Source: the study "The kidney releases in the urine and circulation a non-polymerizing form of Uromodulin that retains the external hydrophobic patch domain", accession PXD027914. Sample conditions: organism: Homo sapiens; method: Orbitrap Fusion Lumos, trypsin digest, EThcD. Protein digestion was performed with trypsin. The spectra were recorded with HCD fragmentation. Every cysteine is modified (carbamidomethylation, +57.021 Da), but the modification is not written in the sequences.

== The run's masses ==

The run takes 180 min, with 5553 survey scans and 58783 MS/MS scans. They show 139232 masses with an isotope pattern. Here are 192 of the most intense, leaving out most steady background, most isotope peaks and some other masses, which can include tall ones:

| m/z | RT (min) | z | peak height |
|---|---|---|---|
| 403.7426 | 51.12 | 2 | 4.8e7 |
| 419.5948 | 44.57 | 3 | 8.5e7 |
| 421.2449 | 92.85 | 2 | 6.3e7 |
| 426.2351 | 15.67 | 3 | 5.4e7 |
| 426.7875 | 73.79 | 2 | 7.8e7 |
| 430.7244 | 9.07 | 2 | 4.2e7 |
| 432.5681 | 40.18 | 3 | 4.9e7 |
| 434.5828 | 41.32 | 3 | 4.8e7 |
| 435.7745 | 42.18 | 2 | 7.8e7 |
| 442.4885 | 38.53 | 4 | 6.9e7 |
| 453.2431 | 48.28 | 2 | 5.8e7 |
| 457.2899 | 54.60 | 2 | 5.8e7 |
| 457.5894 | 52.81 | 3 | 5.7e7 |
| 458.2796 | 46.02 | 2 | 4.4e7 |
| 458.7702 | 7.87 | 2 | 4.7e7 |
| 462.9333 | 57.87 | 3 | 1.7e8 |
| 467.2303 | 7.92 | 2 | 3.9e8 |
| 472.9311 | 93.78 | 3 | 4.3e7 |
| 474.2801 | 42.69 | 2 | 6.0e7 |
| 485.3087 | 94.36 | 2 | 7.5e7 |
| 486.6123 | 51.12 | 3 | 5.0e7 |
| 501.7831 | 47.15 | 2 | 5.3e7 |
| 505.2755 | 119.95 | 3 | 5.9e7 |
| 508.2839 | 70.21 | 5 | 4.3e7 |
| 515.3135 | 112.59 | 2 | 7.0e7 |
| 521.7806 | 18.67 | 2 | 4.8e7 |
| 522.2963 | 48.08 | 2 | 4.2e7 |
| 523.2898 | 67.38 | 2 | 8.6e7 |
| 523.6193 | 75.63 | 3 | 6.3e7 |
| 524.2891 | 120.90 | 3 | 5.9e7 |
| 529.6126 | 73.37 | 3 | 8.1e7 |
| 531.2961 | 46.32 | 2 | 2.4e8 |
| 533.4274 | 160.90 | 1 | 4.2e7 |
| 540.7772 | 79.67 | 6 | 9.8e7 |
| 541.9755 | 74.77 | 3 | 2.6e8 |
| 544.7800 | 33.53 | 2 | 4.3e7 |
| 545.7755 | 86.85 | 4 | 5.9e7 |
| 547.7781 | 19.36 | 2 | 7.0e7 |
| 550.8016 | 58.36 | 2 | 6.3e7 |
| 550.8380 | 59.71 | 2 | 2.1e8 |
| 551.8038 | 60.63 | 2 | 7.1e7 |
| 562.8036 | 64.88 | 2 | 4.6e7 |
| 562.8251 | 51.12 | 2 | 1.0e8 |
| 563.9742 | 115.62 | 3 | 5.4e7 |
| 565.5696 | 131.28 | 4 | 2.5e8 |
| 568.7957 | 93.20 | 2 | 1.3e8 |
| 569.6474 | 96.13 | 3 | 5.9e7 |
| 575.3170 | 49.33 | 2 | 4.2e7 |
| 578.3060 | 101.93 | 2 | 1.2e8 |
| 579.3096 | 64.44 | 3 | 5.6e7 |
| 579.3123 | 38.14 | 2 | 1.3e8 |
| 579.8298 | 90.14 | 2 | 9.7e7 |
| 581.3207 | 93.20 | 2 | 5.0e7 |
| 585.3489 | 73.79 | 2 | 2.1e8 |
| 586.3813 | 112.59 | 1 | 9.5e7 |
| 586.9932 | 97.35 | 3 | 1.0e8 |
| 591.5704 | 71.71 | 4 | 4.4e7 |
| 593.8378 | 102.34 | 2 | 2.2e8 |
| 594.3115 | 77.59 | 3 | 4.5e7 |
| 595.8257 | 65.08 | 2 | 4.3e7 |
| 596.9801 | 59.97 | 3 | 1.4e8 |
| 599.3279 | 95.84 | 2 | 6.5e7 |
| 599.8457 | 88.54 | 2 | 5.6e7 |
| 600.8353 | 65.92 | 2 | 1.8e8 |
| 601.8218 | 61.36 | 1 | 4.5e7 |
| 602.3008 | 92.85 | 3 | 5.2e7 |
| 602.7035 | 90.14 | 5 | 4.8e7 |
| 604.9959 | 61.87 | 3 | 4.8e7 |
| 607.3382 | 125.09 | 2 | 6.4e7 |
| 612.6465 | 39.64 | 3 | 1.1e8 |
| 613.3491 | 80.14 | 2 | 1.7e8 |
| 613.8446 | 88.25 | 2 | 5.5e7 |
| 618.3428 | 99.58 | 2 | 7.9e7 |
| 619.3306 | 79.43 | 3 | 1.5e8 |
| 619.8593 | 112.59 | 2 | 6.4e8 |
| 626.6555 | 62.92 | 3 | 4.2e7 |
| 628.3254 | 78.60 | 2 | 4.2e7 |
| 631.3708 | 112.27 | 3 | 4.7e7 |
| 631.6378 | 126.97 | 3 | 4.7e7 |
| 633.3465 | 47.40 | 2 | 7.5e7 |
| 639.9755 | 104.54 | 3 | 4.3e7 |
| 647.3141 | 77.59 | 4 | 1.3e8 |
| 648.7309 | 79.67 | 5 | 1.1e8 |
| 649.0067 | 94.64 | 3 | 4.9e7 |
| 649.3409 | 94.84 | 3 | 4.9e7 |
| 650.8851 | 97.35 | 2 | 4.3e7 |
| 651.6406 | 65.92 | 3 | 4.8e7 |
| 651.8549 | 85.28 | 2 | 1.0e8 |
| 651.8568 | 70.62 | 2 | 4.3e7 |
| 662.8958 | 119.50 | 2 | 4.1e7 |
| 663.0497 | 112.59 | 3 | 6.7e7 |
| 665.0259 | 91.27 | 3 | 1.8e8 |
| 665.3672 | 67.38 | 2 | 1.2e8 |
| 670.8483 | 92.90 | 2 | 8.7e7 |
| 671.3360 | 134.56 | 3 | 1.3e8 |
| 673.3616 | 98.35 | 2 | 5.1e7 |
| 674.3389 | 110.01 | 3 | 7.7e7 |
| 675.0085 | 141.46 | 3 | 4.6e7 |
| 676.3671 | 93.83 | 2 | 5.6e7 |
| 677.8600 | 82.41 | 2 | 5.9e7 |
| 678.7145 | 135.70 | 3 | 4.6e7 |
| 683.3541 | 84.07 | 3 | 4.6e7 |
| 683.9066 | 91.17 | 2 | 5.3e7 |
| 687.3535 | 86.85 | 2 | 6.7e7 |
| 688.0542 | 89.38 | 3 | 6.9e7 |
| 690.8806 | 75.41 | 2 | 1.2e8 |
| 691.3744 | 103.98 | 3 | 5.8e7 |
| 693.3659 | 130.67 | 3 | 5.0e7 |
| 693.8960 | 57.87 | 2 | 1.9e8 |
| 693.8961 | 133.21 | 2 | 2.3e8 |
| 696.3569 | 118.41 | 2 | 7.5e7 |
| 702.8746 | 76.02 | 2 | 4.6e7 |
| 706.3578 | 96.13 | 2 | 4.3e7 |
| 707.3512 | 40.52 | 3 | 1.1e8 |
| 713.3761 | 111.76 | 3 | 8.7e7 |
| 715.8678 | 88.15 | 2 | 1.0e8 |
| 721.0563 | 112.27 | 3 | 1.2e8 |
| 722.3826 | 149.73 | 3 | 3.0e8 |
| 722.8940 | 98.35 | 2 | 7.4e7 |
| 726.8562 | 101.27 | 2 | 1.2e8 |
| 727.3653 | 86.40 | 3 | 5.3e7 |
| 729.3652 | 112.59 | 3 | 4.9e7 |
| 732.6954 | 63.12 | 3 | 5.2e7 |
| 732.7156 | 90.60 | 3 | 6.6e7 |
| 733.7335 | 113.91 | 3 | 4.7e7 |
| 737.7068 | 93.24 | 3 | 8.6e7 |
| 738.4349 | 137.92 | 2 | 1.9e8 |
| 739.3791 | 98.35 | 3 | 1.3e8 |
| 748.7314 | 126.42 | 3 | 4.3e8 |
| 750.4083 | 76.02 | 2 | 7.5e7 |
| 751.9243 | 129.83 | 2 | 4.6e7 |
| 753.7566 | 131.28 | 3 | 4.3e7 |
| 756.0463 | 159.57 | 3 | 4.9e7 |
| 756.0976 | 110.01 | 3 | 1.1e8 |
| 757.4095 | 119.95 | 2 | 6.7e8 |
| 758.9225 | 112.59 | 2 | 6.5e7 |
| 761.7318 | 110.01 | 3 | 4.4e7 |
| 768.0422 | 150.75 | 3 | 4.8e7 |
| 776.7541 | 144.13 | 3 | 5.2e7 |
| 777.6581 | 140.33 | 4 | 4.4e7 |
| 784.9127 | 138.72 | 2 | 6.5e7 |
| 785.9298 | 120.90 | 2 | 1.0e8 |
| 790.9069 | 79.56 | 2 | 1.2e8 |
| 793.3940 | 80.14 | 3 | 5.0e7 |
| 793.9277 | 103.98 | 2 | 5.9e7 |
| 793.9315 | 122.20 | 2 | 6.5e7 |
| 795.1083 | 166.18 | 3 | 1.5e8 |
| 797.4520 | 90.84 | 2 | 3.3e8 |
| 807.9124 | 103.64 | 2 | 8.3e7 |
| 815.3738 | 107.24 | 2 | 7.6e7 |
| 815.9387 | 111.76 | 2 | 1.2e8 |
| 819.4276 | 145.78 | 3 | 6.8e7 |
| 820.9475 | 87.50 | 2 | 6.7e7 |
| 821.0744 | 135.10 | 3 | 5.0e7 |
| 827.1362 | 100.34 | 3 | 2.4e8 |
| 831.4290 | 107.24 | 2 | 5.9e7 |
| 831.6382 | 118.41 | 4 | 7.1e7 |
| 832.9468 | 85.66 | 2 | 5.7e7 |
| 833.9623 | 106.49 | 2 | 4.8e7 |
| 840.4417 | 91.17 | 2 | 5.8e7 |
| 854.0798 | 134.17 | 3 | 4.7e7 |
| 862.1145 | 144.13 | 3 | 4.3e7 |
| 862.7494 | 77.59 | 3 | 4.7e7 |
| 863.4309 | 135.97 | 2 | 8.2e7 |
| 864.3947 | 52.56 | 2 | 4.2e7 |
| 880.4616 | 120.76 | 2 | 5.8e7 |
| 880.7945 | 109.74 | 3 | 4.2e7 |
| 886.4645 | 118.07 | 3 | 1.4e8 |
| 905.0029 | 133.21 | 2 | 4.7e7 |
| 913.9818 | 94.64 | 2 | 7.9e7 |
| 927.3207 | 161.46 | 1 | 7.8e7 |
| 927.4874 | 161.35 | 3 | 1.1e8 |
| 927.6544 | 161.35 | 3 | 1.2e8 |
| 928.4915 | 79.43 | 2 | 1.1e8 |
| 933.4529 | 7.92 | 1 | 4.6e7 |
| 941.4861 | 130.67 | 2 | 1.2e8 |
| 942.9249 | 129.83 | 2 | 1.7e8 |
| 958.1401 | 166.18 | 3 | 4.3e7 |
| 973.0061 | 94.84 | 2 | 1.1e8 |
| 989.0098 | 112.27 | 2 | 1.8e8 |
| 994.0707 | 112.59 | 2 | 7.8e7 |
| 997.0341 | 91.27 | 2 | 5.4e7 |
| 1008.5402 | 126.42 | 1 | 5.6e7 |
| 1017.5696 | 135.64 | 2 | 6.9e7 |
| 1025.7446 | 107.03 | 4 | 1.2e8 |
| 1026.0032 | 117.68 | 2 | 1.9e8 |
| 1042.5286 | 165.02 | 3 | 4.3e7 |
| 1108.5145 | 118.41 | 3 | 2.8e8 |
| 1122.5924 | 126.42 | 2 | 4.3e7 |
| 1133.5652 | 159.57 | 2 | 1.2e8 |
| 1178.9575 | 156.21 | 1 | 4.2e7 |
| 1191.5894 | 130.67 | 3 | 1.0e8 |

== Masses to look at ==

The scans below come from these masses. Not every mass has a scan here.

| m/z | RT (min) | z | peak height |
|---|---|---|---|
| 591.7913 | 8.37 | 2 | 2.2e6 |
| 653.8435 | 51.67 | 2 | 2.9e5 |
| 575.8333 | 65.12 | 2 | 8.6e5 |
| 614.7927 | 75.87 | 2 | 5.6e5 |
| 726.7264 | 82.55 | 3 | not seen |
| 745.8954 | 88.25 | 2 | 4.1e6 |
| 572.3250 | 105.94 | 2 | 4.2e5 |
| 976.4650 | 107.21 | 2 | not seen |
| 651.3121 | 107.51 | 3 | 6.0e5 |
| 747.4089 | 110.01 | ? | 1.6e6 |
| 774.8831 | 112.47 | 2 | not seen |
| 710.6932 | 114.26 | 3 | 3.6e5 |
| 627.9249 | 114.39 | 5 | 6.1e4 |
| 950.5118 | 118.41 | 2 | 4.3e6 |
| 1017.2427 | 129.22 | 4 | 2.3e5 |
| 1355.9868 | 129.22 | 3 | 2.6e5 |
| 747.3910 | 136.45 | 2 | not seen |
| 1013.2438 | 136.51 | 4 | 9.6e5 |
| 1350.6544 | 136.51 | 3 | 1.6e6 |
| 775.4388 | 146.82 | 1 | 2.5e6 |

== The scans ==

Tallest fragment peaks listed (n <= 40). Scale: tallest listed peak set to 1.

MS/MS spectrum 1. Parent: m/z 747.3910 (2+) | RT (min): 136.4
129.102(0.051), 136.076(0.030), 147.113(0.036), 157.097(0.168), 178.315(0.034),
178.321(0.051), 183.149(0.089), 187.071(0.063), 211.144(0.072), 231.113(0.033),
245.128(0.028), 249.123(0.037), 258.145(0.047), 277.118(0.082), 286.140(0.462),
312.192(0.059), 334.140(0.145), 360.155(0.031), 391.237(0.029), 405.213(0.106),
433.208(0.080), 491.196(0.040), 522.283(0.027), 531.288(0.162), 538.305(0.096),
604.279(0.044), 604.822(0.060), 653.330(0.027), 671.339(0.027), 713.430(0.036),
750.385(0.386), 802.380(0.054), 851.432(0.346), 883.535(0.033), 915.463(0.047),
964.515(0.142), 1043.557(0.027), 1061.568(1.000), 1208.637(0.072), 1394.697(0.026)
Explained peaks: 147.113 y1, 391.237 y3, 538.305 y4, 653.330 y5, 750.385 y6, 851.432 y7, 964.515 y8, 1061.568 y9, 531.288 y9²⁺, 1208.637 y10, 604.822 y10²⁺, 1394.697 y12, 157.097 b2, 286.140 b3, 433.208 b4, 1043.557 y9-H2O, 522.283 y9-H2O²⁺, 129.102 a2, 258.145 a3, 405.213 a4, 183.149 PI-CO internal, 187.071 GE internal, 211.144 PI internal, 245.128 FP internal, 249.123 EF-CO internal, 277.118 EF internal, 312.192 PIT internal, 334.140 GEF internal, 360.155 PDF internal, 491.196 PDFM internal, 604.279 PDFML internal, 671.339 PITPDF internal
Likeliest peptide: VGEFPITPDFMLK (firm, 99%)

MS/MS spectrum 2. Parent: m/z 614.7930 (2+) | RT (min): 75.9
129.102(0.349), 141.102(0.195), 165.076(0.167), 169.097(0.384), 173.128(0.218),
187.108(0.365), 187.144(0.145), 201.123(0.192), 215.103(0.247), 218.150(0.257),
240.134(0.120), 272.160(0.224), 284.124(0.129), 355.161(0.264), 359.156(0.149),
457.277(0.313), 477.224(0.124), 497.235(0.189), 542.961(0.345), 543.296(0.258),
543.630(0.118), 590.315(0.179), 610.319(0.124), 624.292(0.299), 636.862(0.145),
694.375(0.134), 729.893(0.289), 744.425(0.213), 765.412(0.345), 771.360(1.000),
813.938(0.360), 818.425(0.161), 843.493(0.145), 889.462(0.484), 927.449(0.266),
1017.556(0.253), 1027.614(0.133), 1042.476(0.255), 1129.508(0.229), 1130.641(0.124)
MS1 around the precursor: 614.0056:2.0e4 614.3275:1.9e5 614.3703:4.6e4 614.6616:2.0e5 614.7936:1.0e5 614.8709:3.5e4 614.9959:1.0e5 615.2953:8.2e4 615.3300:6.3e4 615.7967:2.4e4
Explained peaks: 477.224 y4, 624.292 y5, 771.360 y6, 927.449 y8, 1042.476 y9, 1129.508 y10, 187.108 b2, 359.156 b4, 169.097 b2-H2O, 284.124 b3-H2O
Likeliest peptide: VSDGVFFMNGR (firm, 99%)

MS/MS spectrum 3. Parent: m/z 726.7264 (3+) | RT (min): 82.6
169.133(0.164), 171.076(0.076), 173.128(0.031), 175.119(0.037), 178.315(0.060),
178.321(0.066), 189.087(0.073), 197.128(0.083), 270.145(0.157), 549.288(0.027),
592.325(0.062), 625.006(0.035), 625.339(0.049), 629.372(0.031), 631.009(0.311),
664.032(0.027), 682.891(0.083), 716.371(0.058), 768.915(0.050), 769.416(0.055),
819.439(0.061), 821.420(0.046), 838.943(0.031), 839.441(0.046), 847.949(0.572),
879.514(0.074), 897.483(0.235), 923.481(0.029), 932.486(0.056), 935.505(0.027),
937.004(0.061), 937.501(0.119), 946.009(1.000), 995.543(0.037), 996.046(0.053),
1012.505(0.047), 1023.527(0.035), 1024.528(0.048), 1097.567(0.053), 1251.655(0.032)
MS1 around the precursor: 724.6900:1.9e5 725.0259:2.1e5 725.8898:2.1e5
Explained peaks: 175.119 y1, 629.372 y5, 879.514 y7, 682.891 y11²⁺, 768.915 y13²⁺, 819.439 y14²⁺, 847.949 y15²⁺, 897.483 y16²⁺, 946.009 y17²⁺, 631.009 y17³⁺, 995.543 y18²⁺, 664.032 y18³⁺, 189.087 b2, 838.943 y15-H2O²⁺, 839.441 y15-NH3²⁺, 937.004 y17-H2O²⁺, 937.501 y17-NH3²⁺, 171.076 b2-H2O, 270.145 b3-H2O, 169.133 VP-CO internal, 197.128 VP internal, 769.416 y13²⁺ 13C, 996.046 y18²⁺ 13C
Likeliest peptide: STVPVGTGDTLRDHILNNLR (firm, 99%)

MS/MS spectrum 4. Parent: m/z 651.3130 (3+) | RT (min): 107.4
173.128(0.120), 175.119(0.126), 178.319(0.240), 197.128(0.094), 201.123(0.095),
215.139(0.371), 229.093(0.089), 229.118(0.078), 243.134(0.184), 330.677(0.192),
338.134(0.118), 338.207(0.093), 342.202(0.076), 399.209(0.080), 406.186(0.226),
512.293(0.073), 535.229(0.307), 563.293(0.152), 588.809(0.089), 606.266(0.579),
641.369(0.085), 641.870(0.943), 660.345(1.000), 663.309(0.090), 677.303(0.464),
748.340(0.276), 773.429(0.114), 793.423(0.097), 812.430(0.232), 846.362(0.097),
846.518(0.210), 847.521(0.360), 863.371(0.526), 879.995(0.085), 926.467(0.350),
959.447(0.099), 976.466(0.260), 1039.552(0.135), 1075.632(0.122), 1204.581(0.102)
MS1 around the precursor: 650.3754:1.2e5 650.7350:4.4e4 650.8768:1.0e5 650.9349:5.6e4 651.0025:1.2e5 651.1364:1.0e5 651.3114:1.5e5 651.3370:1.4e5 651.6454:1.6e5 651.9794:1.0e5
Explained peaks: 175.119 y1, 406.186 y3, 535.229 y4, 606.266 y5, 677.303 y6, 748.340 y7, 863.371 y8, 663.309 b6, 976.466 b9, 1204.581 b11, 846.362 b8-NH3, 959.447 b9-NH3, 342.202 LLD internal
Likeliest peptide: LGSNYQAELLDAAAEACR (firm, 99%)

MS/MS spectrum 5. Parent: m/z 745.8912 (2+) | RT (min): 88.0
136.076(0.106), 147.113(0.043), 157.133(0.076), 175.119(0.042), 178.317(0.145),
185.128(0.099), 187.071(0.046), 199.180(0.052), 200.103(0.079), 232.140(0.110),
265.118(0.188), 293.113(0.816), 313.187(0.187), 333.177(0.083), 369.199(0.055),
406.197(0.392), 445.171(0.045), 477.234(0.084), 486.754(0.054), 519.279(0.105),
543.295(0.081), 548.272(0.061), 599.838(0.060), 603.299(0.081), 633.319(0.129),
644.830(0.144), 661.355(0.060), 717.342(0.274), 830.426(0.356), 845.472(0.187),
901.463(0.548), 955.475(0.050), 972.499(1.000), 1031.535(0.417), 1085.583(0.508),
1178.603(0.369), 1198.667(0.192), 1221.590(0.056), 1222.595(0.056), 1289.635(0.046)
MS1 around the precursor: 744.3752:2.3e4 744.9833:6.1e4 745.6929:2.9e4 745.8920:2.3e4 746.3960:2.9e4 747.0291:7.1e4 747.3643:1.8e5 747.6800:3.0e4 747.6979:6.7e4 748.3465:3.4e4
Explained peaks: 175.119 y1, 232.140 y2, 369.199 y3, 603.299 y5, 717.342 y6, 830.426 y7, 901.463 y8, 972.499 y9, 486.754 y9²⁺, 1085.583 y10, 543.295 y10²⁺, 1198.667 y11, 599.838 y11²⁺, 293.113 b2, 406.197 b3, 519.279 b4, 661.355 b6, 955.475 y9-NH3, 265.118 a2, 157.133 IA-CO internal, 185.128 IA internal, 136.076 immonium Y
Likeliest peptide: YEIIAALNSFHGR (firm, 99%)

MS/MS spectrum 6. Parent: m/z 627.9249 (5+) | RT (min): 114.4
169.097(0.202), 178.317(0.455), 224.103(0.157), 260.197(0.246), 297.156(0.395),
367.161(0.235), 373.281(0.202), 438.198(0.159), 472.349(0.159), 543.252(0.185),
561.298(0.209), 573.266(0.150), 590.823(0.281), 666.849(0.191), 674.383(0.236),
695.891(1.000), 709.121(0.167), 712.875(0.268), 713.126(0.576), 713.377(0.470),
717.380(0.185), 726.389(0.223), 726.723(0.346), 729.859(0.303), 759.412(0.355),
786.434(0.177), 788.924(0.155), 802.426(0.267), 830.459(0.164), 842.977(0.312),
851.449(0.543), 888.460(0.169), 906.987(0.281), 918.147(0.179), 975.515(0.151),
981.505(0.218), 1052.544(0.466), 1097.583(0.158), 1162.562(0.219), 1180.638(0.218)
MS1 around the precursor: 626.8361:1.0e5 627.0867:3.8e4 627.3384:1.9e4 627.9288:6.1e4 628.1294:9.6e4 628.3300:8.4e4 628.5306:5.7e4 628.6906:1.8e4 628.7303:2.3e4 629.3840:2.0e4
Explained peaks: 260.197 y2, 373.281 y3, 472.349 y4, 981.505 y8, 1052.544 y9, 1180.638 y10, 590.823 y10²⁺, 695.891 y12²⁺, 788.924 y14²⁺, 906.987 y16²⁺, 975.515 y17²⁺, 726.389 y19³⁺, 759.412 y20³⁺, 802.426 y21³⁺, 851.449 y22³⁺, 367.161 b4-H2O, 438.198 b5-H2O, 169.097 AP internal, 297.156 PAQ internal, 573.266 PAQFE internal, 726.723 y19³⁺ 13C
Likeliest peptide: ESAPAQFEVNLHHVADPIKACDYAVLLK (good, 95%)

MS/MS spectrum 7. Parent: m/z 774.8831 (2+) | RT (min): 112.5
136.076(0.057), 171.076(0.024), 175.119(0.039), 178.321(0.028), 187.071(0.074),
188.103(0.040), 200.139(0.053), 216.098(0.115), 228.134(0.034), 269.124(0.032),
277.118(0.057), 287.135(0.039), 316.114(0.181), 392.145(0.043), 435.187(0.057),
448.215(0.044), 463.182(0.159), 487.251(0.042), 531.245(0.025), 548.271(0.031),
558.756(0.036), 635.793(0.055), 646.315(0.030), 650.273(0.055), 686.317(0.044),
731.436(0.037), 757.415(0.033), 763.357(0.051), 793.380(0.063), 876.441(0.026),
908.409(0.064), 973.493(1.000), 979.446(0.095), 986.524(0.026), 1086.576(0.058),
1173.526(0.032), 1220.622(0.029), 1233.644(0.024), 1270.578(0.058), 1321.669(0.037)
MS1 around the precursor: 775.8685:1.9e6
Explained peaks: 175.119 y1, 448.215 y4, 650.273 y6, 763.357 y7, 876.441 y8, 973.493 y9, 487.251 y9²⁺, 1086.576 y10, 1233.644 y11, 187.071 b2, 316.114 b3, 463.182 b4, 986.524 b9, 435.187 a4, 277.118 EF internal, 392.145 DEF internal
Likeliest peptide: ADEFIPLLSDSEGR (firm, 99%)

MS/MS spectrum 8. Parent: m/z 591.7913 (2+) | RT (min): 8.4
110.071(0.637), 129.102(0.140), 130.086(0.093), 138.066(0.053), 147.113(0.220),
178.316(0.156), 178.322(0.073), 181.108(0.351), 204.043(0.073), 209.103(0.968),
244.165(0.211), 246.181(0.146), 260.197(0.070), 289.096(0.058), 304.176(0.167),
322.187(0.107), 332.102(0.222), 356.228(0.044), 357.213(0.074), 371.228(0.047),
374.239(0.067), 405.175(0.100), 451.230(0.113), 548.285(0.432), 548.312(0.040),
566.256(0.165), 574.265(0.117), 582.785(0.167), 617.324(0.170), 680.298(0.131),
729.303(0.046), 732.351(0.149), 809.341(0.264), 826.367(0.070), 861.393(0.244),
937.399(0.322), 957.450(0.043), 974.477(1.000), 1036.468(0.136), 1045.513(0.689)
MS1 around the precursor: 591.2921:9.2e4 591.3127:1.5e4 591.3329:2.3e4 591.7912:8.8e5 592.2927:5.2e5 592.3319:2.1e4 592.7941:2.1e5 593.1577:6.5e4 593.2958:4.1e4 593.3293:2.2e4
Explained peaks: 147.113 y1, 246.181 y2, 374.239 y3, 617.324 y5, 732.351 y6, 861.393 y7, 974.477 y8, 1045.513 y9, 209.103 b2, 322.187 b3, 451.230 b4, 566.256 b5, 680.298 b6, 809.341 b7, 405.175 b7²⁺, 937.399 b8, 1036.468 b9, 129.102 y1-H2O, 130.086 y1-NH3, 356.228 y3-H2O, 357.213 y3-NH3, 957.450 y8-NH3, 304.176 b3-H2O, 181.108 a2, 582.785 parent-H2O²⁺, 110.071 immonium H
Likeliest peptide: HALEDNEQVK (firm, 99%)

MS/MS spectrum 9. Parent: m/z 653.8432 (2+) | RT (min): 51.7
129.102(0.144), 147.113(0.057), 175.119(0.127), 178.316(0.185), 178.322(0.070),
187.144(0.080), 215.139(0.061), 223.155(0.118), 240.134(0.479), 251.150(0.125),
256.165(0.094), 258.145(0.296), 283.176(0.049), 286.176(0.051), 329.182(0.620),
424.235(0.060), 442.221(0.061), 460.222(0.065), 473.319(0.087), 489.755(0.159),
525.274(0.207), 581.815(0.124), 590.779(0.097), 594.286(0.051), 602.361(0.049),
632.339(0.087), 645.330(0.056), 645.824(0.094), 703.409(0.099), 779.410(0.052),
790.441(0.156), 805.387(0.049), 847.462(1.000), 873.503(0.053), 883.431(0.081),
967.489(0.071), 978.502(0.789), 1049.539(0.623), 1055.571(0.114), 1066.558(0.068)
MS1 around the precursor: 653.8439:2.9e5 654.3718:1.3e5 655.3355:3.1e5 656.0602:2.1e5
Explained peaks: 175.119 y1, 473.319 y4, 602.361 y5, 703.409 y6, 790.441 y7, 847.462 y8, 424.235 y8²⁺, 978.502 y9, 489.755 y9²⁺, 1049.539 y10, 525.274 y10²⁺, 581.815 y11²⁺, 258.145 b2, 329.182 b3, 460.222 b4, 240.134 b2-H2O, 645.330 parent-NH3²⁺
Likeliest peptide: (carb)-TIAMGSTEGLKR (good, 90%)

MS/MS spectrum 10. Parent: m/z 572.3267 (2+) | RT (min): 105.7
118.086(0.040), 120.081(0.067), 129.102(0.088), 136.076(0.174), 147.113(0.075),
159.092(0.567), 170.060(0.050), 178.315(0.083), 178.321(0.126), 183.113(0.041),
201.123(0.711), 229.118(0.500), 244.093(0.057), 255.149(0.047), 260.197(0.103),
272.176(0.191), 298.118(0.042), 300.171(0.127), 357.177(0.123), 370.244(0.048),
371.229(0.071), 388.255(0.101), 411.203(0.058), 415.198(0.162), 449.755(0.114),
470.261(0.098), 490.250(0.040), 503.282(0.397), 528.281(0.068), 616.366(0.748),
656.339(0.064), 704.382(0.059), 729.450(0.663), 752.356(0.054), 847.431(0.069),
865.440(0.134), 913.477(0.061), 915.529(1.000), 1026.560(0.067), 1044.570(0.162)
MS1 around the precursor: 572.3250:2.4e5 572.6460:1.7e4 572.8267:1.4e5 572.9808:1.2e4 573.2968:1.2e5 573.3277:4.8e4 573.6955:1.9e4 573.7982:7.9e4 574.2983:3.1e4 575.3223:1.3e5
Explained peaks: 147.113 y1, 260.197 y2, 388.255 y3, 503.282 y4, 616.366 y5, 729.450 y6, 915.529 y7, 1044.570 y8, 229.118 b2, 415.198 b3, 528.281 b4, 129.102 y1-H2O, 370.244 y3-H2O, 371.229 y3-NH3, 300.171 y5-NH3²⁺, 449.755 y7-NH3²⁺, 1026.560 y8-H2O, 201.123 a2, 244.093 DQ internal, 357.177 IDQ internal, 470.261 LIDQ internal, 159.092 immonium W
Likeliest peptide: VEWLIDQLK (firm, 99%)

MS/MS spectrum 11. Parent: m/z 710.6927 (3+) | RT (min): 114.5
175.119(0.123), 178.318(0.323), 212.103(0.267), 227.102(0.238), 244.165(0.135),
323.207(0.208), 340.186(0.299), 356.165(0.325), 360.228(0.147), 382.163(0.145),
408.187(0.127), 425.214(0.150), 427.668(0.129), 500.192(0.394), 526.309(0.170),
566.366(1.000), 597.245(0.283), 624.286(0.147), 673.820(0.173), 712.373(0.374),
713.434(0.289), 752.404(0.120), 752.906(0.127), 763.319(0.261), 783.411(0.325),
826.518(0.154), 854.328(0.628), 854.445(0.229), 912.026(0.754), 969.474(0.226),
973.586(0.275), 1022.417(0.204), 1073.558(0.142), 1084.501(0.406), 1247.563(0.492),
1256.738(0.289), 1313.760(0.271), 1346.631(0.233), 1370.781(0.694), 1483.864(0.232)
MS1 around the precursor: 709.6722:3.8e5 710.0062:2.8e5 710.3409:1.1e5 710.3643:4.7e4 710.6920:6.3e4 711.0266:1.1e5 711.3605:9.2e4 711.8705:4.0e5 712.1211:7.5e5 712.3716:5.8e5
Explained peaks: 175.119 y1, 526.309 y4, 712.373 y6, 783.411 y7, 854.445 y8, 969.474 y9, 1084.501 y10, 1247.563 y11, 624.286 y11²⁺, 1346.631 y12, 673.820 y12²⁺, 212.103 b2, 425.214 b4, 408.187 b4-NH3, 360.228 VLF internal
Likeliest peptide: NPNVLFVVYDDAAGEHLTR (firm, 99%)

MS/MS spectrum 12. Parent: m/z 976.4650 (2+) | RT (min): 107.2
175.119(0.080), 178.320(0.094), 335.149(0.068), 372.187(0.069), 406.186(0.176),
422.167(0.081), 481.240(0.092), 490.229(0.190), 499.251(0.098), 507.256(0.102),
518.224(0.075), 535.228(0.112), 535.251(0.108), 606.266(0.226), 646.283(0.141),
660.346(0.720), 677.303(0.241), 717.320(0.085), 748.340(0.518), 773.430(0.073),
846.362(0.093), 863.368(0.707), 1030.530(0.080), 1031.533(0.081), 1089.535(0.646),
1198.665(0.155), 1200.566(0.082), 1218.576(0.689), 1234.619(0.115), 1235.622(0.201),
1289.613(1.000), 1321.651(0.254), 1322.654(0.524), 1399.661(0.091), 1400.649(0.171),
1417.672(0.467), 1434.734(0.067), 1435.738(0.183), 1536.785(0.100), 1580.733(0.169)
The same neutral mass as scan 4, at another charge and at about the same time. Recurring here: that scan's y1, y3, y4, y5, y6, y7 and y8.
Explained peaks: 175.119 y1, 335.149 y2, 406.186 y3, 535.228 y4, 606.266 y5, 677.303 y6, 748.340 y7, 863.368 y8, 1089.535 y10, 1218.576 y11, 1289.613 y12, 1580.733 y14, 372.187 b4, 535.251 b5, 1200.566 y11-H2O, 518.224 b5-NH3, 646.283 b6-NH3, 717.320 b7-NH3, 846.362 b8-NH3, 507.256 a5, 422.167 GSNY internal
Likeliest peptide: LGSNYQAELLDAAAEACR (firm, 99%)
Likely interfering peptide: SLNTTISGFEQLPPQYR, charge 2, m/z 976.00; its peaks: 660.346 y5, 773.430 y6, 1030.530 y8, 1234.619 y10, 1321.651 y11, 1434.734 y12

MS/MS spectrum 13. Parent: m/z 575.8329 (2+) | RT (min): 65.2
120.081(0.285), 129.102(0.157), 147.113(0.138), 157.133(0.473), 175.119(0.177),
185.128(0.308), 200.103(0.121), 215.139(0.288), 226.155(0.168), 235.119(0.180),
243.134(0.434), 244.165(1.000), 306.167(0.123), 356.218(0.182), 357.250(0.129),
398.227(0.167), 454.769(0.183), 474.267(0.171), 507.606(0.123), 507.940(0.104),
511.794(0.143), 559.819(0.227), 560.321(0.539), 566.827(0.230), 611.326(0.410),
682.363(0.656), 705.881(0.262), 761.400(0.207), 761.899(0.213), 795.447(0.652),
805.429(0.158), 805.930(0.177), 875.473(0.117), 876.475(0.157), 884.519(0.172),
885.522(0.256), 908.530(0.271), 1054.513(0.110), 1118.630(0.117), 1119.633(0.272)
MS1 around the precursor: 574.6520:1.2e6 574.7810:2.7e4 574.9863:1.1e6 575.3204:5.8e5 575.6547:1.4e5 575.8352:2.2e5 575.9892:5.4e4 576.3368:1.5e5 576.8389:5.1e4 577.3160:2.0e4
Explained peaks: 175.119 y1, 474.267 y4, 611.326 y5, 306.167 y5²⁺, 682.363 y6, 795.447 y7, 398.227 y7²⁺, 908.530 y8, 454.769 y8²⁺, 243.134 b2, 356.218 b3, 215.139 a2, 566.827 parent-H2O²⁺
Likeliest peptide: ELILAHLADR (firm, 99%)

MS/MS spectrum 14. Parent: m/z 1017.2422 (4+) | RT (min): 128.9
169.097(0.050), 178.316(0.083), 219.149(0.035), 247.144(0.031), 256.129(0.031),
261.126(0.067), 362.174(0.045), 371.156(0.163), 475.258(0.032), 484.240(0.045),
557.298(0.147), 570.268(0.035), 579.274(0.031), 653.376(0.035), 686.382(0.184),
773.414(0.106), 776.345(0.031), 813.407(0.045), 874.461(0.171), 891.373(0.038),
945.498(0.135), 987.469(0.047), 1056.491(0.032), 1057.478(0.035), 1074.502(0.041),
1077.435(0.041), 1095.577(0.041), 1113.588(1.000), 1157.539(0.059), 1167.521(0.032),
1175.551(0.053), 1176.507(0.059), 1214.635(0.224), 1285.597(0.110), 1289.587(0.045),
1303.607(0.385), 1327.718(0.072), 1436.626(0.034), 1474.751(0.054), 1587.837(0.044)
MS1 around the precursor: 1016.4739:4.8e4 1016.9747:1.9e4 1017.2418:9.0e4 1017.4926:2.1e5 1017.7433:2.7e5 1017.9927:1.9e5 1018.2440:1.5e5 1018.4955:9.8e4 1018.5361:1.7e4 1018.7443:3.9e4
Explained peaks: 686.382 y6, 773.414 y7, 874.461 y8, 945.498 y9, 1113.588 y11, 557.298 y11²⁺, 1214.635 y12, 1327.718 y13, 1474.751 y14, 1587.837 y15, 247.144 b2, 653.376 b6, 813.407 b7, 987.469 b9, 1074.502 b10, 1175.551 b11, 1303.607 b12, 1095.577 y11-H2O, 1056.491 b10-H2O, 1157.539 b11-H2O, 579.274 b11-H2O²⁺, 1285.597 b12-H2O, 219.149 a2, 169.097 PA internal, 256.129 PAS internal, 261.126 IM(ox) internal, 362.174 M(ox)IT internal, 371.156 PASD internal, 475.258 IM(ox)IT internal, 484.240 PASDI internal
Likeliest peptide: FVVGHLCSSSTQPASDIYEDEGVIM(ox)ITPAATSPEITAR (good, 90%)

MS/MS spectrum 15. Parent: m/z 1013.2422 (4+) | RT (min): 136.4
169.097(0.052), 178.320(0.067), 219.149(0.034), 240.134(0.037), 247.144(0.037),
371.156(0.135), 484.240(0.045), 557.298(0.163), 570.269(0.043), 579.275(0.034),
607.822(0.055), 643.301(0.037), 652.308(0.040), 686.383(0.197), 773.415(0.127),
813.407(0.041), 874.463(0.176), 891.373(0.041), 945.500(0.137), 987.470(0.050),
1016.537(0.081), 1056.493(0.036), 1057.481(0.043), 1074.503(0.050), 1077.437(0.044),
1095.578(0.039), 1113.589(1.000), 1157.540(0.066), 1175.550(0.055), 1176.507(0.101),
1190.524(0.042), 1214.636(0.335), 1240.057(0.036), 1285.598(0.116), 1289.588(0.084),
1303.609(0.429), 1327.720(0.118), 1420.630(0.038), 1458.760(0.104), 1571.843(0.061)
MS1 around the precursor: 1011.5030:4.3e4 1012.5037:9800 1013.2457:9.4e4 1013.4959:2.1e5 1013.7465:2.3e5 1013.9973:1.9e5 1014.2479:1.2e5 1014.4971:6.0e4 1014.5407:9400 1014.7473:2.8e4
Against scan 14, this peptide measures about 16.00 Da lighter. Shared peaks include scan 14's y6, y7, y8, y9, y11, y11²⁺, y12 and y13. Moved by the same mass: that scan's y14 to 1458.760, y15 to 1571.843.
Explained peaks: 686.383 y6, 773.415 y7, 874.463 y8, 945.500 y9, 1016.537 y10, 1113.589 y11, 557.298 y11²⁺, 1214.636 y12, 607.822 y12²⁺, 1327.720 y13, 1458.760 y14, 1571.843 y15, 247.144 b2, 813.407 b7, 987.470 b9, 1074.503 b10, 1175.550 b11, 1303.609 b12, 652.308 b12²⁺, 1190.524 b22²⁺, 1240.057 b23²⁺, 1095.578 y11-H2O, 1056.493 b10-H2O, 1157.540 b11-H2O, 579.275 b11-H2O²⁺, 1285.598 b12-H2O, 643.301 b12-H2O²⁺, 219.149 a2, 169.097 PA internal, 240.134 PAA internal, 371.156 PASD internal, 484.240 PASDI internal
Likeliest peptide: FVVGHLCSSSTQPASDIYEDEGVIMITPAATSPEITAR (good, 90%)

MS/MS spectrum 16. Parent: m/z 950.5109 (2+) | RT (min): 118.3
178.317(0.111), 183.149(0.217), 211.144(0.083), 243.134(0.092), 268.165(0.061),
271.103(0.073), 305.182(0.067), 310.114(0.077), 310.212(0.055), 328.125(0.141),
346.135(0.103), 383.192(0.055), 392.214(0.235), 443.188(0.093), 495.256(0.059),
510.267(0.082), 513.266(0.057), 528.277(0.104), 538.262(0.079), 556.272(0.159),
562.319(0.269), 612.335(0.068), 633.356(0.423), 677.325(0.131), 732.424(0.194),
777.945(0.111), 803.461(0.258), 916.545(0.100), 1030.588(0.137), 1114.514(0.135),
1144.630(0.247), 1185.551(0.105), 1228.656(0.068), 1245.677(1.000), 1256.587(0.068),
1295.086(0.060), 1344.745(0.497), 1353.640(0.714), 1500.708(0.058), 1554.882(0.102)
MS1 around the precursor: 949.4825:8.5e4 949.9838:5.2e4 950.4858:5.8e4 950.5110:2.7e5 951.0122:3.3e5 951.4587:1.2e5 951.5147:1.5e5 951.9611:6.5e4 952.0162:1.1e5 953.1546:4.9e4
Explained peaks: 305.182 y3, 392.214 y4, 562.319 y6, 633.356 y7, 732.424 y8, 803.461 y9, 916.545 y10, 1030.588 y11, 1144.630 y12, 1245.677 y13, 1344.745 y14, 1554.882 y16, 777.945 y16²⁺, 346.135 b4, 443.188 b5, 556.272 b6, 1228.656 y13-NH3, 271.103 b3-H2O, 328.125 b4-H2O, 538.262 b6-H2O, 528.277 a6, 183.149 PI-CO internal, 211.144 PI internal, 268.165 GPI internal, 310.212 PIV internal
Likeliest peptide: (carb)-GTSGPIVTNNLAVAGLSTGK (fair, 75%); else something else (speculative, 25%)

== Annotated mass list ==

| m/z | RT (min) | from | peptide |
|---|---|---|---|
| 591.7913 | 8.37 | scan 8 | HALEDNEQVK |
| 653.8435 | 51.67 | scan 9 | (carb)-TIAMGSTEGLKR |
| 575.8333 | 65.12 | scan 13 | ELILAHLADR |
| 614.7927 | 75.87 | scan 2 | VSDGVFFMNGR |
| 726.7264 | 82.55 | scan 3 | STVPVGTGDTLRDHILNNLR |
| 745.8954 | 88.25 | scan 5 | YEIIAALNSFHGR |
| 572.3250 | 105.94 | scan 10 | VEWLIDQLK |
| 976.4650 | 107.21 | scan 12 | LGSNYQAELLDAAAEACR |
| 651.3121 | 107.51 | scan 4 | LGSNYQAELLDAAAEACR |
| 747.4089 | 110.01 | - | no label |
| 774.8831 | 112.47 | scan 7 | ADEFIPLLSDSEGR |
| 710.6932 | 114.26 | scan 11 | NPNVLFVVYDDAAGEHLTR |
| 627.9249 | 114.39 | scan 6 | ESAPAQFEVNLHHVADPIKACDYAVLLK |
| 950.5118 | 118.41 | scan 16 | (carb)-GTSGPIVTNNLAVAGLSTGK (uncertain) |
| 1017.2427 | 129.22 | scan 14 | FVVGHLCSSSTQPASDIYEDEGVIM(ox)ITPAATSPEITAR |
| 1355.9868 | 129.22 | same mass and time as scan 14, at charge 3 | FVVGHLCSSSTQPASDIYEDEGVIM(ox)ITPAATSPEITAR |
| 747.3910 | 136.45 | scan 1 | VGEFPITPDFMLK |
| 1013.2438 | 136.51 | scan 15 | FVVGHLCSSSTQPASDIYEDEGVIMITPAATSPEITAR |
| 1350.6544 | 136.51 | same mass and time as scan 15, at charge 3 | FVVGHLCSSSTQPASDIYEDEGVIMITPAATSPEITAR |
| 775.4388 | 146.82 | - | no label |